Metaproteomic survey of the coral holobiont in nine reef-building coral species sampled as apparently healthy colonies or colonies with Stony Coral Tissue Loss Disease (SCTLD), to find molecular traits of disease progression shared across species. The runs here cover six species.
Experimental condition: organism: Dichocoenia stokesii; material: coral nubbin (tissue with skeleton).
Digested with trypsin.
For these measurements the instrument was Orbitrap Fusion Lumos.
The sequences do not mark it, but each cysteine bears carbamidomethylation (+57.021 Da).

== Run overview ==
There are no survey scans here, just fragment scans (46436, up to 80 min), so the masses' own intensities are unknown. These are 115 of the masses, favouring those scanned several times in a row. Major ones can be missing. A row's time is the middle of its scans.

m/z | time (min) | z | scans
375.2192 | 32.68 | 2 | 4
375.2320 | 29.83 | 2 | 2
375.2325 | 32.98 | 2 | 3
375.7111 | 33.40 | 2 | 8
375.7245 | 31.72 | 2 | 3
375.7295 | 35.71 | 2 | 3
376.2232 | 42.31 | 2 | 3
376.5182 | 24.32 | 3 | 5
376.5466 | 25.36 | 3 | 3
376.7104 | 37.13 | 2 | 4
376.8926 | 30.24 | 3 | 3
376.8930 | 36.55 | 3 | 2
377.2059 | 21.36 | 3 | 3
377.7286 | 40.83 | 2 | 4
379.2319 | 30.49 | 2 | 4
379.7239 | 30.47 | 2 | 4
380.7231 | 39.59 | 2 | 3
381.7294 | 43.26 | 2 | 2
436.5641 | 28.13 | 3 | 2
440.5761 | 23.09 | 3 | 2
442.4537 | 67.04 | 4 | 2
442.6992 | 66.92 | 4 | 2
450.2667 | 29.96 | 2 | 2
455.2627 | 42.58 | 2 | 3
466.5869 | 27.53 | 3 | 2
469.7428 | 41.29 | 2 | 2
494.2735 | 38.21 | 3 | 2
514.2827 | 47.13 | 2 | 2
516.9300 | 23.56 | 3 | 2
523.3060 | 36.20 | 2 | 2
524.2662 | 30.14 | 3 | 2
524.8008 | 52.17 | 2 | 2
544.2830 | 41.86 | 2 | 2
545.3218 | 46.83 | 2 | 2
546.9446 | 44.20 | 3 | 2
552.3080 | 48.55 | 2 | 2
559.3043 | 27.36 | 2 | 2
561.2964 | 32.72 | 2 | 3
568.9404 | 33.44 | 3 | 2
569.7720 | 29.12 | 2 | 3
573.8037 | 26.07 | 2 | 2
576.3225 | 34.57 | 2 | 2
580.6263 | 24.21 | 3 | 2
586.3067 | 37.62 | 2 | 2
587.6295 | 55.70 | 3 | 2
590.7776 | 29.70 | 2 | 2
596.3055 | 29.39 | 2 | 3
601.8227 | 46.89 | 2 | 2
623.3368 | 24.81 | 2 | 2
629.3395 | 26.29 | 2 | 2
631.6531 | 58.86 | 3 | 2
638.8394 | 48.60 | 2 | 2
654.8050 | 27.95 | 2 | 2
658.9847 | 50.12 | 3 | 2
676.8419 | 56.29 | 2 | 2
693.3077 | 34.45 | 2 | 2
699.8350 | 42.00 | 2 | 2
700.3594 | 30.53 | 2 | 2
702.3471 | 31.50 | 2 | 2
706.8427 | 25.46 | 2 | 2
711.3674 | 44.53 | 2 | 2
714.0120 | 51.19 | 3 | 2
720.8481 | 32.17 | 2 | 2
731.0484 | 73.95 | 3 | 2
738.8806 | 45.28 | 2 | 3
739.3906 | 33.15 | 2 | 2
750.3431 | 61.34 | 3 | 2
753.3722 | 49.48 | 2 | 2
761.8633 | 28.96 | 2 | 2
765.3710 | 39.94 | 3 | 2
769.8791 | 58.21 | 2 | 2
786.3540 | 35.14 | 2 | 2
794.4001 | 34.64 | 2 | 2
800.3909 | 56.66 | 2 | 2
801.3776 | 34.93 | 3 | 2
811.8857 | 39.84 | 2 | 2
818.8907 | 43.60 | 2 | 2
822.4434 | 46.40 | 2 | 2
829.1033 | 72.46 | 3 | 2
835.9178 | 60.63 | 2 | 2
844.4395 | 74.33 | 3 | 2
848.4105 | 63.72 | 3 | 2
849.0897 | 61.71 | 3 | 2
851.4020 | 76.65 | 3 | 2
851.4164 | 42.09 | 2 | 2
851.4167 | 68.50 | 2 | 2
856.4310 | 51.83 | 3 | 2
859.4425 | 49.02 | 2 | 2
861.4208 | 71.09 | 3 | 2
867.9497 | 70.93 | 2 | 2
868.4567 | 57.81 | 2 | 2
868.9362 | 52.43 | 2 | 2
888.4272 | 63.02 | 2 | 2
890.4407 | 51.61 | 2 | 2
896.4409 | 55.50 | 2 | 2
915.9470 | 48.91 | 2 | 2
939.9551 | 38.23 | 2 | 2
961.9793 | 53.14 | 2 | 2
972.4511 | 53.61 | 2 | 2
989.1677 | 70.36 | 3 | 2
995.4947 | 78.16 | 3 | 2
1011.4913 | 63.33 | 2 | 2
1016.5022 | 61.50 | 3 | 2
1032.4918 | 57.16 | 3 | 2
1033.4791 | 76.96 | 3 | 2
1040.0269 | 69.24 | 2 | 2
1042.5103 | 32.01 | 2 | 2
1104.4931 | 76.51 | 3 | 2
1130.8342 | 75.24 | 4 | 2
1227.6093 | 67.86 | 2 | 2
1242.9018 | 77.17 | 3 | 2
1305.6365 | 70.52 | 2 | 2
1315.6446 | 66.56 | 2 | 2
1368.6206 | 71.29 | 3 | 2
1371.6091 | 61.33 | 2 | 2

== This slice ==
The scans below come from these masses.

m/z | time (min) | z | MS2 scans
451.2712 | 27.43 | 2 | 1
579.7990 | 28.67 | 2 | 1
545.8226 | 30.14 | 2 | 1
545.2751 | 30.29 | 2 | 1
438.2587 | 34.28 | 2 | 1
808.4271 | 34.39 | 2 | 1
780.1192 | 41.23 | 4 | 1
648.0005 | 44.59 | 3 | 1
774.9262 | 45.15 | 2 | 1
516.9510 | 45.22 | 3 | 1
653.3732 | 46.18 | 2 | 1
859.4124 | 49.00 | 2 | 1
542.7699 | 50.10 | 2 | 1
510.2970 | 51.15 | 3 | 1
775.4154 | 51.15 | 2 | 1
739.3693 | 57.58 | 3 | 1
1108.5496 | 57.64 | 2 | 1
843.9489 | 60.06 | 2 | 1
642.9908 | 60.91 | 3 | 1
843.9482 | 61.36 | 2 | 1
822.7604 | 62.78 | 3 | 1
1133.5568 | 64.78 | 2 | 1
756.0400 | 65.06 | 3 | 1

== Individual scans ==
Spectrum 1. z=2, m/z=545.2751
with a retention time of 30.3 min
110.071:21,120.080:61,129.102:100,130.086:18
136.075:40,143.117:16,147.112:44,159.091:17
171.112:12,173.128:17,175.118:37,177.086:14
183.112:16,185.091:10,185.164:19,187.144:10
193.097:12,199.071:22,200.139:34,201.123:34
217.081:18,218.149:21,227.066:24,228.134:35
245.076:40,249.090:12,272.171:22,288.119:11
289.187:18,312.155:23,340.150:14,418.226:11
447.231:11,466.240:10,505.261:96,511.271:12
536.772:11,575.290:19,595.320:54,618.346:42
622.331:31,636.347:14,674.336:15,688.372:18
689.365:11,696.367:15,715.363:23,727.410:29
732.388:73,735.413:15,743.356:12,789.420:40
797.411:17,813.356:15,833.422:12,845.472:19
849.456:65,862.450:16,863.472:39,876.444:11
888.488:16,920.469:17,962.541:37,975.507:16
Fragment assignments:
mz,ion
147.112,y1 +K
218.149,y2 +A
289.187,y3 +A
418.226,y4 +E
505.261,y5 +S
618.346,y6 +I
732.388,y7 +N
845.472,y8 +I
245.076,b2 +ED
129.102,y1-H2O
130.086,y1-NH3
200.139,y2-H2O
201.123,y2-NH3
715.363,y7-NH3
227.066,b2-H2O
340.150,b3-H2O
217.081,a2
288.119,int. SEA
Proposed peptide: EDINISEAAK 0.99
Probable second peptide in the scan: KINLGVGAYR (2+), giving y1 175.118, y4 466.240, y6 622.331, y7 735.413, y8 849.456, y9 962.541

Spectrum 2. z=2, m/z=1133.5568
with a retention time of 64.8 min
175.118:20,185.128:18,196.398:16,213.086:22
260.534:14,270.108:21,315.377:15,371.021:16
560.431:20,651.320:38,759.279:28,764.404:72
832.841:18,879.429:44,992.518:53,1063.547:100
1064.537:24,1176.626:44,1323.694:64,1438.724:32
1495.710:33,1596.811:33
Fragment assignments:
mz,ion
175.118,y1 +R
651.320,y6
764.404,y7 +L
879.429,y8 +D
992.518,y9 +L
1063.547,y10 +A
1176.626,y11 +L
1323.694,y12 +F
1438.724,y13 +D
185.128,b2 +AI
213.086,int. PD
270.108,int. PDG
Proposed peptide: AIPDGSEVGDFLALDLGGTNFR at M+2 0.90

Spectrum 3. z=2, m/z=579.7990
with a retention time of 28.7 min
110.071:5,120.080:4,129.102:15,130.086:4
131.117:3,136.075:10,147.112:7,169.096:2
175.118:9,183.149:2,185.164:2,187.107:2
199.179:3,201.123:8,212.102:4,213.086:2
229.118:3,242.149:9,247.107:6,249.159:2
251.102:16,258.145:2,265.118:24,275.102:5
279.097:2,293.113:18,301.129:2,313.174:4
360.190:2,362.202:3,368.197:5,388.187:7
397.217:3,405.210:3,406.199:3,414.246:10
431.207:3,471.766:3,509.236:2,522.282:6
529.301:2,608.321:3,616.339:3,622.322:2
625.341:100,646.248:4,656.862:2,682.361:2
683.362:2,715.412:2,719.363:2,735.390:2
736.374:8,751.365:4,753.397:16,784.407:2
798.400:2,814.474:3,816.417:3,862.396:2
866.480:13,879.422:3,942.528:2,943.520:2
Fragment assignments:
mz,ion
175.118,y1 +R
414.246,y4 +PAA
625.341,y6 +PN
313.174,y6^2+
753.397,y7 +Q
866.480,y8 +L
293.113,b2 +EY
406.199,b3 +L
397.217,y4-NH3
736.374,y7-NH3
275.102,b2-H2O
388.187,b3-H2O
265.118,a2
169.096,int. PA
212.102,int. PN
242.149,int. LQ
405.210,int. YLQ
136.075,immonium Y
Proposed peptide: EYLQPNPAAR 0.99

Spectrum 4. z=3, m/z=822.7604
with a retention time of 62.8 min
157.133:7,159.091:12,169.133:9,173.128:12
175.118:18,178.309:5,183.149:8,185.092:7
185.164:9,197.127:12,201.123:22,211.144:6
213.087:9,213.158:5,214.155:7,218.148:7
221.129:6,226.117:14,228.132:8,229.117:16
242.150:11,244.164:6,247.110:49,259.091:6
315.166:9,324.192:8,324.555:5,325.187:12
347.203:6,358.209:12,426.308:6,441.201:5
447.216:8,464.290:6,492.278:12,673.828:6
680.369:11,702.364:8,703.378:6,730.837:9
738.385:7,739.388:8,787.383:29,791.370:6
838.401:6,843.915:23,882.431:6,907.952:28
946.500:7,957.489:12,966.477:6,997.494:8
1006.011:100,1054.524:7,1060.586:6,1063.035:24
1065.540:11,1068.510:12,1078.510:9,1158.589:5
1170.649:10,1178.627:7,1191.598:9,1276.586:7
Fragment assignments:
mz,ion
175.118,y1 +R
347.203,y3 +TA
703.378,y6 +RAE
673.828,y12^2+
730.837,y13^2+ +N
787.383,y14^2+ +L
843.915,y15^2+ +I
907.952,y16^2+ +Q
957.489,y17^2+ +V
1006.011,y18^2+ +P
1063.035,y19^2+ +N
229.117,b2 +[Acetyl]-VS
997.494,y18-NH3^2+
1054.524,y19-NH3^2+
324.192,b3-H2O
201.123,a2
169.133,int. PV-CO
197.127,int. PV
228.132,int. LN
259.091,int. EE
315.166,int. SLN
325.187,int. LNP
Proposed peptide: [Acetyl]-VSLNPVQILNQGAEEERAETAR 0.99
Probable second peptide in the scan: LAGPQLVQMFIGDGAK (2+), giving y2 218.148, b3 242.150, y5 447.216, y10 1065.540, y11 1178.627

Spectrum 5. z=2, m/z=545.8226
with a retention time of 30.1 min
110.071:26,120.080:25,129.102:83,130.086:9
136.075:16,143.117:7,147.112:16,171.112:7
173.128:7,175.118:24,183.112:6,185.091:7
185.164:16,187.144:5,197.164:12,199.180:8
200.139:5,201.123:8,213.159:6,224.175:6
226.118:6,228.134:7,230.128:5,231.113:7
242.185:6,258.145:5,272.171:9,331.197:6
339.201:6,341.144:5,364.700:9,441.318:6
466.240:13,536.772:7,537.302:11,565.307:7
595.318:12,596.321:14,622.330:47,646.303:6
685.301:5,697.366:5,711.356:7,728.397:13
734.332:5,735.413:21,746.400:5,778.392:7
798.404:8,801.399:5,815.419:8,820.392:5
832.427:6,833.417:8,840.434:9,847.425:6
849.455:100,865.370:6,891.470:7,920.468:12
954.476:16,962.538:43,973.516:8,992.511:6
Fragment assignments:
mz,ion
175.118,y1 +R
466.240,y4 +GAY
565.307,y5 +V
622.330,y6 +G
735.413,y7 +L
849.455,y8 +N
962.538,y9 +I
242.185,b2 +KI
832.427,y8-NH3
224.175,b2-H2O
339.201,b3-NH3
537.302,precursor-NH3^2+
228.134,int. VGA
136.075,immonium Y
Proposed peptide: KINLGVGAYR 0.99

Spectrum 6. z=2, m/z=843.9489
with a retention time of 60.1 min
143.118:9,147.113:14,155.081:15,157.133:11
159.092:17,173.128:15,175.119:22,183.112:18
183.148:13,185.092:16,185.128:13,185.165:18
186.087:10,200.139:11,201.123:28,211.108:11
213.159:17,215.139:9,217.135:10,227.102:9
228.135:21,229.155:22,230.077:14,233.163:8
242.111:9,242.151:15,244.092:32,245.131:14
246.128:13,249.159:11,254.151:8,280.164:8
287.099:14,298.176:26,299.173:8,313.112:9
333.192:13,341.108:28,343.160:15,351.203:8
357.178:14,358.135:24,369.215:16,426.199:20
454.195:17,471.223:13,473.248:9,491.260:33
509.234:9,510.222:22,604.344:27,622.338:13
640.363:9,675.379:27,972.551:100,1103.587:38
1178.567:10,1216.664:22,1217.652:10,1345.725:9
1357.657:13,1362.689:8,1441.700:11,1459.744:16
Fragment assignments:
mz,ion
147.113,y1 +K
333.192,y2 +W
491.260,y4 +GT
604.344,y5 +L
675.379,y6 +A
972.551,y9 +PSI
1103.587,y10 +M
1216.664,y11 +L
1459.744,y14 +N[Deamidated]GA
228.135,b2 +LN
343.160,b3 +N[Deamidated]
471.223,b5 +GA
473.248,y4-H2O
211.108,b2-NH3
454.195,b5-NH3
200.139,a2
242.151,int. GAL
244.092,int. N[Deamidated]GA
280.164,int. PSI-H2O
287.099,int. NN[Deamidated]G
298.176,int. PSI
357.178,int. N[Deamidated]GAL
358.135,int. NN[Deamidated]GA
369.215,int. PSIA
159.092,immonium W
Proposed peptide: LNN[Deamidated]GALMPSIALGTWK 0.98

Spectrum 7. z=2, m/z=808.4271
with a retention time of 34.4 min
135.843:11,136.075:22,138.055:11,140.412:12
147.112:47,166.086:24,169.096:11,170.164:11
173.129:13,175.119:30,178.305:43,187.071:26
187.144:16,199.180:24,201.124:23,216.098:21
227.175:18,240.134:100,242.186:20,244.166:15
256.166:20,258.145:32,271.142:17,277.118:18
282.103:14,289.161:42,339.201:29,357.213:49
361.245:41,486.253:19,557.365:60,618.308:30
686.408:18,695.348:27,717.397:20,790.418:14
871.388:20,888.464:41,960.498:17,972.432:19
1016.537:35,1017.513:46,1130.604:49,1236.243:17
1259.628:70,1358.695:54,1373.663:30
Fragment assignments:
mz,ion
147.112,y1 +K
361.245,y3 +TI
557.365,y5 +PV
686.408,y6 +E
888.464,y8 +SD
1017.513,y9 +E
1130.604,y10 +L
1259.628,y11 +E
1358.695,y12 +V
258.145,b2 +EK
357.213,b3 +V
486.253,b4 +E
242.186,y2-H2O
240.134,b2-H2O
339.201,b3-H2O
173.129,int. VT-CO
201.124,int. VT
Proposed peptide: EKVELESDEPVTIK 0.99

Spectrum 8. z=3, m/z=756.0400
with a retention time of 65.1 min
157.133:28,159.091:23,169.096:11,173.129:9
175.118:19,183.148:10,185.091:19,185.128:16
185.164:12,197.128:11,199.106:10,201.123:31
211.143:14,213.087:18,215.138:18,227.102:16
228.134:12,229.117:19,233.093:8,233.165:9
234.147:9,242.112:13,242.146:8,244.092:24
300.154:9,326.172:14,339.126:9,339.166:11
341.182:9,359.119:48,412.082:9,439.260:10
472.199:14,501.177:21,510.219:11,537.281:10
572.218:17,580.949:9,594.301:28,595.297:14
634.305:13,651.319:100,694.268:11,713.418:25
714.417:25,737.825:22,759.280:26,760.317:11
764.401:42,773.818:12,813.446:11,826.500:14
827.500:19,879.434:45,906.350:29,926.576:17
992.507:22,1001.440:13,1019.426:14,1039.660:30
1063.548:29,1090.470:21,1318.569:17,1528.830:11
Fragment assignments:
mz,ion
175.118,y1 +R
537.281,y4 +TNF
594.301,y5 +G
651.319,y6 +G
764.401,y7 +L
879.434,y8 +D
992.507,y9 +L
1063.548,y10 +A
185.128,b2 +AI
157.133,a2
228.134,int. LGG
300.154,int. ALD
326.172,int. IPD
Proposed peptide: AIPDGSEVGDFLALDLGGTNFR at M+2 0.90

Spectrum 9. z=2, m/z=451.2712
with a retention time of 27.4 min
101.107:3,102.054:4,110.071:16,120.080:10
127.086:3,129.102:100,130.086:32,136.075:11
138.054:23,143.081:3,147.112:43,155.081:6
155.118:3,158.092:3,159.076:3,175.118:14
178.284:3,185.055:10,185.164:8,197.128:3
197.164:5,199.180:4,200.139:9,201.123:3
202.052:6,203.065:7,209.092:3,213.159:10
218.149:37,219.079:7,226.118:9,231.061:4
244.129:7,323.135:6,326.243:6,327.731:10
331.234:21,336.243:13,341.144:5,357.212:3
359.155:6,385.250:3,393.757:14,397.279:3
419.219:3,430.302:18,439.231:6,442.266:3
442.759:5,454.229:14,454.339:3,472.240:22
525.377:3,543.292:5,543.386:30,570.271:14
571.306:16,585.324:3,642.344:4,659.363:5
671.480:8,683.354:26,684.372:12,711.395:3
Fragment assignments:
mz,ion
147.112,y1 +K
218.149,y2 +A
331.234,y3 +I
430.302,y4 +V
543.386,y5 +L
244.129,b2 +KD
359.155,b3 +D
472.240,b4 +L
571.306,b5 +V
129.102,y1-H2O
130.086,y1-NH3
200.139,y2-H2O
201.123,y2-NH3
226.118,b2-H2O
341.144,b3-H2O
454.229,b4-H2O
101.107,a1
442.266,precursor-H2O^2+
442.759,precursor-NH3^2+
326.243,int. LVI
397.279,int. LVIA
Proposed peptide: KDDLVIAK 0.90

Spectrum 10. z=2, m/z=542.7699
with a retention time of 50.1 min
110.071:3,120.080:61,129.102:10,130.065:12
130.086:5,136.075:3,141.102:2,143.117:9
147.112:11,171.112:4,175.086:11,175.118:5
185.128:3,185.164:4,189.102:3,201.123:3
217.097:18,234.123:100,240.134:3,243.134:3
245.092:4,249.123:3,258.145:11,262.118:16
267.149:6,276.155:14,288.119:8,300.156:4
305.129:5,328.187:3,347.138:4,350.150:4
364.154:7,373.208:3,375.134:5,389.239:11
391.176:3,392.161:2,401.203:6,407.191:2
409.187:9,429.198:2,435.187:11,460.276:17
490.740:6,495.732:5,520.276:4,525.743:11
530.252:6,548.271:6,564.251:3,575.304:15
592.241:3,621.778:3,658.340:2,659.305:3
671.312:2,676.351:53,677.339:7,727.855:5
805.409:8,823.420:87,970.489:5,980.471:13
Fragment assignments:
mz,ion
147.112,y1 +K
276.155,y2 +E
389.239,y3 +L
460.276,y4 +A
575.304,y5 +D
676.351,y6 +T
823.420,y7 +F
970.489,y8 +F
262.118,b2 +NF
409.187,b3 +F
129.102,y1-H2O
130.086,y1-NH3
258.145,y2-H2O
658.340,y6-H2O
805.409,y7-H2O
245.092,b2-NH3
391.176,b3-H2O
392.161,b3-NH3
234.123,a2
185.128,int. AL
243.134,int. LE
249.123,int. FT
288.119,int. TDA
300.156,int. DAL
401.203,int. TDAL
429.198,int. DALE
435.187,int. FTDA
120.080,immonium F
Proposed peptide: NFFTDALEK 0.99

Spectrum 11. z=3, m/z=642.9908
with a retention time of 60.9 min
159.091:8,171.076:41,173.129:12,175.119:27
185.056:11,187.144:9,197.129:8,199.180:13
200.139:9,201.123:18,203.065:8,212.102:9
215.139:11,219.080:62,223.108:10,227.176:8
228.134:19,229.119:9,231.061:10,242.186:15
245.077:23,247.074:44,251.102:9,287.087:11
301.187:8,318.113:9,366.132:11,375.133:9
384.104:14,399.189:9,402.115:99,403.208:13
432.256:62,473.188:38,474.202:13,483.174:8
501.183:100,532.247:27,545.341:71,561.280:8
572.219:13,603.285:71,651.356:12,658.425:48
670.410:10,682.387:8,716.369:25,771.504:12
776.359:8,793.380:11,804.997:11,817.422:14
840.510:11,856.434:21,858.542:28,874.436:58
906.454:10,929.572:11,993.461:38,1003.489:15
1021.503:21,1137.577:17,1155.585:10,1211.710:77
Fragment assignments:
mz,ion
175.119,y1 +R
403.208,y3 +NN
532.247,y4 +E
603.285,y5 +A
716.369,y6 +L
817.422,y7 +T
874.436,y8 +G
1021.503,y9 +F
251.102,b2 +YS
366.132,b3 +D
793.380,b7
906.454,b8 +L
856.434,y8-H2O
1003.489,y9-H2O
776.359,b7-NH3
223.108,a2
Proposed peptide: YSDLTVNLFGTLAENNR 0.99

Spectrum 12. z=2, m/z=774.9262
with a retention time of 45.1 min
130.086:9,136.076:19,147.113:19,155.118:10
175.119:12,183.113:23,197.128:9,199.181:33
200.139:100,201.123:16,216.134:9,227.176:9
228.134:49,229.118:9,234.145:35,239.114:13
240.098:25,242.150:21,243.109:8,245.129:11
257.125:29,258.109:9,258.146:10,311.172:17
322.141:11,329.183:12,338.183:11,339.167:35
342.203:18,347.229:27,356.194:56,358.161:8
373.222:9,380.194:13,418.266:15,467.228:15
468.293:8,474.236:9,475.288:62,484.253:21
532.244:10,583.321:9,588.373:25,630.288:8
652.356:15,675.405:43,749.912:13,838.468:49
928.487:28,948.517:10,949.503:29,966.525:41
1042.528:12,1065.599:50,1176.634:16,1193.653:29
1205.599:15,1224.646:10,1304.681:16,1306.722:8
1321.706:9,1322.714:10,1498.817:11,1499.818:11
Fragment assignments:
mz,ion
147.113,y1 +K
234.145,y2 +S
347.229,y3 +L
418.266,y4 +A
475.288,y5 +G
588.373,y6 +I
675.405,y7 +S
838.468,y8 +Y
966.525,y9 +Q
1065.599,y10 +V
1193.653,y11 +Q
1321.706,y12 +Q
228.134,b2 +NL
356.194,b3 +Q
484.253,b4 +Q
583.321,b5 +V
130.086,y1-NH3
216.134,y2-H2O
948.517,y9-H2O
949.503,y9-NH3
1176.634,y11-NH3
1304.681,y12-NH3
652.356,y12-H2O^2+
338.183,b3-H2O
339.167,b3-NH3
467.228,b4-NH3
200.139,a2
183.113,int. SI-H2O
201.123,int. SI
242.150,int. LQ
257.125,int. QQ
258.146,int. SIG
329.183,int. SIGA
136.076,immonium Y
1322.714,y12 isotope
Proposed peptide: NLQQVQYSIGALSK 0.99

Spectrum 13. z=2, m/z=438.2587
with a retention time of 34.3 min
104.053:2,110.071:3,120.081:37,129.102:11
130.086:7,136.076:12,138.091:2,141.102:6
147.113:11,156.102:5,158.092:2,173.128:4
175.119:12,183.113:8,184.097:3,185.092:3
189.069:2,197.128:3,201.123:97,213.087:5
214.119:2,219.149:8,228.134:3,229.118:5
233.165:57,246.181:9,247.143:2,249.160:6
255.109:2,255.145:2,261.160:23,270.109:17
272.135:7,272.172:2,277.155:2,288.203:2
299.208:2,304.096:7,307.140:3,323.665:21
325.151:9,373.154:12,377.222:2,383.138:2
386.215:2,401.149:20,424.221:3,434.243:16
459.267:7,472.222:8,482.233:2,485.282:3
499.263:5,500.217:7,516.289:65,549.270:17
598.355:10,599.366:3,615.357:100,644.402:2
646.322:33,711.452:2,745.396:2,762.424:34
Fragment assignments:
mz,ion
175.119,y1 +R
459.267,y4 +GLN
516.289,y5 +G
615.357,y6 +V
762.424,y7 +F
261.160,b2 +IF
158.092,y1-NH3
272.135,y2-NH3
499.263,y5-NH3
745.396,y7-NH3
233.165,a2
214.119,int. VGG
219.149,int. FV-CO
228.134,int. LN
247.143,int. FV
120.081,immonium F
Proposed peptide: IFVGGLNR 0.99

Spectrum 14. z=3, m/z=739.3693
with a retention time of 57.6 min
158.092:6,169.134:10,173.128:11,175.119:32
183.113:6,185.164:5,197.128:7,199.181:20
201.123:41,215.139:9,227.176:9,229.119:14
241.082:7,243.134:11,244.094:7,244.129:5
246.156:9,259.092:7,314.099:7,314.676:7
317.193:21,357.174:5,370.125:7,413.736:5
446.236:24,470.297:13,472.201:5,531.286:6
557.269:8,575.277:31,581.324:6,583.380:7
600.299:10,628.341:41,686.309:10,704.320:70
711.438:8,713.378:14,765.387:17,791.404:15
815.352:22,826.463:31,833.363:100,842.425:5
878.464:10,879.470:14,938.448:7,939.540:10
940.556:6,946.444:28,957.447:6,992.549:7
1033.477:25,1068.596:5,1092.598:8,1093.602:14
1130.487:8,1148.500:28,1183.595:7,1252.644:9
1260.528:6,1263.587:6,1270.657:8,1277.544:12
Fragment assignments:
mz,ion
175.119,y1 +R
246.156,y2 +A
317.193,y3 +A
446.236,y4 +E
575.277,y5 +E
704.320,y6 +E
833.363,y7 +E
946.444,y8 +L
1033.477,y9 +S
1148.500,y10 +D
1277.544,y11 +E
227.176,b2 +LL
470.297,b4 +KD
583.380,b5 +I
711.438,b6 +Q
826.463,b7 +D
413.736,b7^2+
939.540,b8 +L
1068.596,b9 +E
1270.657,b11 +DS
158.092,y1-NH3
557.269,y5-H2O
686.309,y6-H2O
815.352,y7-H2O
1130.487,y10-H2O
1260.528,y11-NH3
169.134,b3-H2O^2+
1252.644,b11-H2O
199.181,a2
173.128,int. SL-CO
183.113,int. SL-H2O
201.123,int. SL
215.139,int. LE-CO
229.119,int. DI
241.082,int. EE-H2O
243.134,int. LE
244.094,int. QD
244.129,int. KD
259.092,int. EE
357.174,int. DIQ
472.201,int. DIQD
Proposed peptide: LLKDIQDLEDSLEEEEAAR 0.99

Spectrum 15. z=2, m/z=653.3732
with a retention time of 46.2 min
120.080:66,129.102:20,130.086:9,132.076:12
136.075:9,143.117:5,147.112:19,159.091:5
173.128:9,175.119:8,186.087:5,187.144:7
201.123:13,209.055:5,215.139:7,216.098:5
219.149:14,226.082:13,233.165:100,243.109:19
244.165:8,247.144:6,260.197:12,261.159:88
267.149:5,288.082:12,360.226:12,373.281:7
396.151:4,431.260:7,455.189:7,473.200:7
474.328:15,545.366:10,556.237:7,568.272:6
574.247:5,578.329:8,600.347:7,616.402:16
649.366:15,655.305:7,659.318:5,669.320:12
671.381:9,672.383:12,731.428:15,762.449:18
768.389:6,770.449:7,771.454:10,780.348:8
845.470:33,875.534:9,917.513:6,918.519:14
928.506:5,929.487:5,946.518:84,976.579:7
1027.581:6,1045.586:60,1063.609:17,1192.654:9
Fragment assignments:
mz,ion
147.112,y1 +K
260.197,y2 +I
373.281,y3 +I
474.328,y4 +T
545.366,y5 +A
616.402,y6 +A
731.428,y7 +D
845.470,y8 +N
946.518,y9 +T
1045.586,y10 +V
1192.654,y11 +F
261.159,b2 +LF
360.226,b3 +V
129.102,y1-H2O
130.086,y1-NH3
928.506,y9-H2O
929.487,y9-NH3
1027.581,y10-H2O
233.165,a2
173.128,int. VT-CO
187.144,int. TI-CO
201.123,int. VT
215.139,int. TI
216.098,int. TN
219.149,int. FV-CO
247.144,int. FV
120.080,immonium F
Proposed peptide: LFVTNDAATIIK 0.99

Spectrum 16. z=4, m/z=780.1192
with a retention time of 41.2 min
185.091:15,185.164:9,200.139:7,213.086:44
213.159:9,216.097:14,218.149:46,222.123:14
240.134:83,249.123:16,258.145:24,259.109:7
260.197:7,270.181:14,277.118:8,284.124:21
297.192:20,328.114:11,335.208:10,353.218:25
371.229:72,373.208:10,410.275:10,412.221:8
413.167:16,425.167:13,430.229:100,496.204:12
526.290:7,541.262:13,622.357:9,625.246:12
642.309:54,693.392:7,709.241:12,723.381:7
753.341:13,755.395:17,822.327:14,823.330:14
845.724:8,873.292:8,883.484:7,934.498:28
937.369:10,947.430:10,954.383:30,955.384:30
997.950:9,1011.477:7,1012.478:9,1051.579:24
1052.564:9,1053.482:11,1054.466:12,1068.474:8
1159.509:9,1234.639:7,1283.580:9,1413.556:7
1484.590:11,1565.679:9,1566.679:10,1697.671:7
Fragment assignments:
mz,ion
218.149,y2 +AK
430.229,y4 +PD
642.309,y6 +PD
755.395,y7 +I
883.484,y8 +K
1051.579,y10 +PA
526.290,y10^2+
997.950,y18^2+
845.724,y23^3+
258.145,b2 +EK
371.229,b3 +I
200.139,y2-H2O
412.221,y4-H2O
1053.482,y19-NH3^2+
240.134,b2-H2O
353.218,b3-H2O
185.091,int. PD-CO
213.086,int. PD
284.124,int. PDA
297.192,int. PAK
328.114,int. DPD
410.275,int. PAKI
413.167,int. PDAE
425.167,int. PDPD
496.204,int. PDPDA
541.262,int. PDAEK
622.357,int. PAKIPD
625.246,int. PDPDAE
Proposed peptide: EKIPDPDAEKPDDWDEDAPAKIPDPDAK 0.90

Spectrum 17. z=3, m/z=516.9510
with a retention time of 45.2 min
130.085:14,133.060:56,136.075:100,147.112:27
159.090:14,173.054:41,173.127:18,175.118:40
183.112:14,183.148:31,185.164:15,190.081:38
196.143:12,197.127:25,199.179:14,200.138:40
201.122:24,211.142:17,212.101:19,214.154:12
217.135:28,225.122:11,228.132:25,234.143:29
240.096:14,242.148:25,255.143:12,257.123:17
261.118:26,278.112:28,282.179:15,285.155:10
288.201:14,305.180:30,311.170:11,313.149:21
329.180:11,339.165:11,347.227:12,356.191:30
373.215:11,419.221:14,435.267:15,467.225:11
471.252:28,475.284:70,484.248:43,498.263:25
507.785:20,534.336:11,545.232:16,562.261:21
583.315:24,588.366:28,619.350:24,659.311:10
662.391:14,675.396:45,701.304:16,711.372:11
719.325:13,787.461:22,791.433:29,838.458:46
The same neutral mass as scan 12, in a different charge state and at about the same time. Shared peaks include scan 12's b5, y1, y2, y3, y5, y6, y7 and y8.
Fragment assignments:
mz,ion
147.112,y1 +K
234.143,y2 +S
347.227,y3 +L
475.284,y5 +GA
588.366,y6 +I
675.396,y7 +S
838.458,y8 +Y
228.132,b2 +NL
356.191,b3 +Q
484.248,b4 +Q
583.315,b5 +V
711.372,b6 +Q
130.085,y1-NH3
201.122,y4-NH3^2+
339.165,b3-NH3
467.225,b4-NH3
200.138,a2
242.148,int. IGA
329.180,int. SIGA
136.075,immonium Y
Proposed peptide: NLQQVQYSIGALSK 0.99

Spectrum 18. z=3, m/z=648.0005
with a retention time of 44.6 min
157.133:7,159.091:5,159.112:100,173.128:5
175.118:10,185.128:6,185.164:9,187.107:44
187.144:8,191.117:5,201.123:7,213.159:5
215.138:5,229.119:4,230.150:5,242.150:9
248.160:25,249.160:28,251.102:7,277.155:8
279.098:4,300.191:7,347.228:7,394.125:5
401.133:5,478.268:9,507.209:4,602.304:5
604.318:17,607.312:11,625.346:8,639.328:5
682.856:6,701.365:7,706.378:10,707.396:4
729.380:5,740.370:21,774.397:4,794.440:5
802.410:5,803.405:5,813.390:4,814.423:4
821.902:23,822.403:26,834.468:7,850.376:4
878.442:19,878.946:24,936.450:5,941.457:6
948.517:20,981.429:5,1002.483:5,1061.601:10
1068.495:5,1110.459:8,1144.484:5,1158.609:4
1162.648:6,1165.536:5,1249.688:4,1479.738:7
Fragment assignments:
mz,ion
248.160,y2 +TK
347.228,y3 +V
478.268,y4 +M
607.312,y5 +E
706.378,y6 +V
834.468,y7 +K
948.517,y8 +N
1061.601,y9 +I
1162.648,y10 +T
1249.688,y11 +S
625.346,y11^2+
682.856,y12^2+ +D
1479.738,y13 +D
740.370,y13^2+
821.902,y14^2+ +Y
878.442,y15^2+ +L
187.107,b2 +SV
300.191,b3 +L
230.150,y2-H2O
813.390,y14-NH3^2+
159.112,a2
173.128,int. VT-CO
185.164,int. VL-CO
187.144,int. TI-CO
201.123,int. VT
213.159,int. VL
215.138,int. TI
229.119,int. VE
249.160,int. LY-CO
251.102,int. YD-CO
277.155,int. LY
279.098,int. YD
394.125,int. YDD
507.209,int. LYDD
822.403,y14^2+ isotope
878.946,y15^2+ isotope
Proposed peptide: SVLYDDSTINKVEMVTK 0.99

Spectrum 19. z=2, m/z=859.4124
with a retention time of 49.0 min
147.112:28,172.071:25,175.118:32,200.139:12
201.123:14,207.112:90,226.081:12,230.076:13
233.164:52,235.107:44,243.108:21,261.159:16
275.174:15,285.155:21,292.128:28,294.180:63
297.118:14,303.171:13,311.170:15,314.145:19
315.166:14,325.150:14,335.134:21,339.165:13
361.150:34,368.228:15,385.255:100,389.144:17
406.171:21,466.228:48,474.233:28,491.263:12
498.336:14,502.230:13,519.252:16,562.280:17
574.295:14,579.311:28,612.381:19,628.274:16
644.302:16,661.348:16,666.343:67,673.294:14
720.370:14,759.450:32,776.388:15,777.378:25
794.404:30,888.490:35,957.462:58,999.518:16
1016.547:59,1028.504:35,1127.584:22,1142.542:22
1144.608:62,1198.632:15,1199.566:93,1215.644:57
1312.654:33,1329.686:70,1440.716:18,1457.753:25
Fragment assignments:
mz,ion
147.112,y1 +K
294.180,y2 +F
466.228,y4 +GD
579.311,y5 +L
666.343,y6 +S
794.404,y7 +Q
957.462,y8 +Y
1028.504,y9 +A
1142.542,y10 +N
1199.566,y11 +G
1312.654,y12 +L
235.107,b2 +AY
292.128,b3 +G
406.171,b4 +N
519.252,b5 +L
562.280,y5-NH3
776.388,y7-H2O
777.378,y7-NH3
389.144,b4-NH3
502.230,b5-NH3
673.294,b7-NH3
207.112,a2
491.263,a5
172.071,int. GN
201.123,int. SL
243.108,int. GNA
285.155,int. GNL
335.134,int. YGN
Proposed peptide: AYGNLGNAYQSLGDFK 0.99

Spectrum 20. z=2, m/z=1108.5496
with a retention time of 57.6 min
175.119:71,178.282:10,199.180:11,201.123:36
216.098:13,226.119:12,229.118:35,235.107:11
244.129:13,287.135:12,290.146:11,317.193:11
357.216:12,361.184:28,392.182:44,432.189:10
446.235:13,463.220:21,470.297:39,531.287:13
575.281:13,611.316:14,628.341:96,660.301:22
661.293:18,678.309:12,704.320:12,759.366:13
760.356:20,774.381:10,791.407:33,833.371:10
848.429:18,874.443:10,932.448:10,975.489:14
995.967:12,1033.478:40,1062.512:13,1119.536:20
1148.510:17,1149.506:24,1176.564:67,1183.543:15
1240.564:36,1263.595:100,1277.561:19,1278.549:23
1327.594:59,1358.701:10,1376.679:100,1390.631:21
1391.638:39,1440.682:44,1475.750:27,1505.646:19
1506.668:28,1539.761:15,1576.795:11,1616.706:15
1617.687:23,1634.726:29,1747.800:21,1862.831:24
Same neutral mass as scan 14, at another charge and at about the same time. Shared peaks include scan 14's b4, y1, y3, y4, y5, y6, y9 and y10.
Fragment assignments:
mz,ion
175.119,y1 +R
317.193,y3 +AA
446.235,y4 +E
575.281,y5 +E
704.320,y6 +E
1033.478,y9 +SLE
1148.510,y10 +D
1390.631,y12 +LE
1505.646,y13 +D
470.297,b4
199.180,a2
Proposed peptide: LLKDIQDLEDSLEEEEAAR 0.99
Probable second peptide in the scan: DLYANTVLSGGSTM[Oxidation]YPGIADR (2+), giving b2 229.118, y2 290.146, y3 361.184, b3 392.182, b4 463.220, y5 531.287, y6 628.341, b6 678.309, y7 791.407, y11 1183.543, y12 1240.564, y13 1327.594, y14 1440.682

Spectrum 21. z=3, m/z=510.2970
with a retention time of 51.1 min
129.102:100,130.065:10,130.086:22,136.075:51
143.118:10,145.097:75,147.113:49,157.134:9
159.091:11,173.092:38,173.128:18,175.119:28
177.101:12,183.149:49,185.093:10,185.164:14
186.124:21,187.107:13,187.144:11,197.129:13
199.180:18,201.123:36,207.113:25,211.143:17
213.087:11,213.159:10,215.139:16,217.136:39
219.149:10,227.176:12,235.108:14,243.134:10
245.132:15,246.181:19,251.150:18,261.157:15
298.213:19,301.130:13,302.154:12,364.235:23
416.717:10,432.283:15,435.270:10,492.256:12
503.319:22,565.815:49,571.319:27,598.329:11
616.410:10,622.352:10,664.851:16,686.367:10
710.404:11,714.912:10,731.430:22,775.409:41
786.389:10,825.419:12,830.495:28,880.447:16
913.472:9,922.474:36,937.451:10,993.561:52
Fragment assignments:
mz,ion
147.113,y1 +K
246.181,y2 +V
173.128,y3^2+ +V
432.283,y4 +S
503.319,y5 +A
616.410,y6 +I
731.430,y7 +D
830.495,y8 +V
993.561,y9 +Y
565.815,y10^2+ +H
622.352,y11^2+ +L
173.092,b2 +TA
913.472,b8
129.102,y1-H2O
130.086,y1-NH3
145.097,a2
298.213,int. ALL
364.235,int. LLH
435.270,int. ALLH
136.075,immonium Y
Proposed peptide: TALLHYVDIASVVK 0.99

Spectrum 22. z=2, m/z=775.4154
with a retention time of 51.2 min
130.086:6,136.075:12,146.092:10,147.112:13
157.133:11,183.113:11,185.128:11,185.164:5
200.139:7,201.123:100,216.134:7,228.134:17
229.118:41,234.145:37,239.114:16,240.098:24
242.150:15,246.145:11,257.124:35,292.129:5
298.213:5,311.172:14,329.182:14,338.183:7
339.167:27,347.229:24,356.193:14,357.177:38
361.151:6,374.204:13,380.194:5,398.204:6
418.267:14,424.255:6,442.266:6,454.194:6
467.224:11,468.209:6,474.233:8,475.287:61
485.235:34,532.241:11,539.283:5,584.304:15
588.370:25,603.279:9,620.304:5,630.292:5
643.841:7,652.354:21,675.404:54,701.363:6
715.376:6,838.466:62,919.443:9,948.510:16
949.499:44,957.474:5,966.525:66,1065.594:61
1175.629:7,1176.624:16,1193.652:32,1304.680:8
Compared with scan 12, this peptide measures about 0.98 Da heavier. Shared peaks include that scan's y4, y5, y6, y7, y8, y9, y10 and y11. Shifted by that mass: that scan's b2 to 229.118, b3 to 357.177, b4 to 485.235, b5 to 584.304.
Fragment assignments:
mz,ion
147.112,y1 +K
234.145,y2 +S
347.229,y3 +L
418.267,y4 +A
475.287,y5 +G
588.370,y6 +I
675.404,y7 +S
838.466,y8 +Y
966.525,y9 +Q
1065.594,y10 +V
1193.652,y11 +Q
229.118,b2 +N[Deamidated]L
357.177,b3 +Q
485.235,b4 +Q
584.304,b5 +V
130.086,y1-NH3
216.134,y2-H2O
948.510,y9-H2O
949.499,y9-NH3
1176.624,y11-NH3
1304.680,y12-NH3
652.354,y12-H2O^2+
339.167,b3-H2O
467.224,b4-H2O
468.209,b4-NH3
201.123,a2
329.182,a3
157.133,int. AL-CO
185.128,int. AL
200.139,int. QV-CO
228.134,int. QV
242.150,int. LQ
257.124,int. QQ
292.129,int. QY
356.193,int. QQV
136.075,immonium Y
Proposed peptide: N[Deamidated]LQQVQYSIGALSK 0.95

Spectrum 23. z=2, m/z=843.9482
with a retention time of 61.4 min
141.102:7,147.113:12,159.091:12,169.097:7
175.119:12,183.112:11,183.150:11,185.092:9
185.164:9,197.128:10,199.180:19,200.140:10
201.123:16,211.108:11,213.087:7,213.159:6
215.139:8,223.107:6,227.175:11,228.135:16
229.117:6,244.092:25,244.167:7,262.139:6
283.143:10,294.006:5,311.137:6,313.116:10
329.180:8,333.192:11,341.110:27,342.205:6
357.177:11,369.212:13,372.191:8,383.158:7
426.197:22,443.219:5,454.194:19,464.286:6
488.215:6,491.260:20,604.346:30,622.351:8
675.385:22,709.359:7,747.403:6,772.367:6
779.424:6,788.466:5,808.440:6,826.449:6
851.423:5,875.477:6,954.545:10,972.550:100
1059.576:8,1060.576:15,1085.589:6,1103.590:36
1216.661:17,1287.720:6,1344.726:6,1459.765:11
Same precursor as scan 6. The peaks in common include that scan's y1, y2, y4, y5, y6, y9, y10 and y14.
Fragment assignments:
mz,ion
147.113,y1 +K
333.192,y2 +W
491.260,y4 +GT
604.346,y5 +L
675.385,y6 +A
788.466,y7 +I
972.550,y9 +PS
1103.590,y10 +M
1287.720,y12 +AL
1344.726,y13 +G
1459.765,y14 +N[Deamidated]
228.135,b2 +LN
954.545,y9-H2O
1085.589,y10-H2O
211.108,b2-NH3
383.158,b4-NH3
454.194,b5-NH3
200.140,a2
183.112,int. SI-H2O
185.092,int. PS
201.123,int. SI
244.092,int. N[Deamidated]GA
357.177,int. N[Deamidated]GAL
369.212,int. PSIA
159.091,immonium W
Proposed peptide: LNN[Deamidated]GALMPSIALGTWK 0.90

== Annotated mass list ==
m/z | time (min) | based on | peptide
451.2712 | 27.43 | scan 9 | KDDLVIAK
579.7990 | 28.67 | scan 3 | EYLQPNPAAR
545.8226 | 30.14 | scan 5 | KINLGVGAYR
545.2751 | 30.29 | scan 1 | EDINISEAAK
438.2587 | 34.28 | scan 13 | IFVGGLNR
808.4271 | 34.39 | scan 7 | EKVELESDEPVTIK
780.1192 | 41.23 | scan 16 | EKIPDPDAEKPDDWDEDAPAKIPDPDAK
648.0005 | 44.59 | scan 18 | SVLYDDSTINKVEMVTK
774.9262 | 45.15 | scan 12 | NLQQVQYSIGALSK
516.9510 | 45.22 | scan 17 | NLQQVQYSIGALSK
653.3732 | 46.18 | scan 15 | LFVTNDAATIIK
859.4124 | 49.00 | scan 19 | AYGNLGNAYQSLGDFK
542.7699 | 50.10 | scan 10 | NFFTDALEK
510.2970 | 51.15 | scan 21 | TALLHYVDIASVVK
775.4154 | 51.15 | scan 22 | N[Deamidated]LQQVQYSIGALSK
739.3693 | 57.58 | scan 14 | LLKDIQDLEDSLEEEEAAR
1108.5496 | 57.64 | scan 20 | LLKDIQDLEDSLEEEEAAR
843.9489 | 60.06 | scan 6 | LNN[Deamidated]GALMPSIALGTWK
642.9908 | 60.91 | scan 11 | YSDLTVNLFGTLAENNR
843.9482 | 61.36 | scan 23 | LNN[Deamidated]GALMPSIALGTWK
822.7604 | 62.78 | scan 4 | [Acetyl]-VSLNPVQILNQGAEEERAETAR
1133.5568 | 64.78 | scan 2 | AIPDGSEVGDFLALDLGGTNFR at M+2
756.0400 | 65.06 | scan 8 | AIPDGSEVGDFLALDLGGTNFR at M+2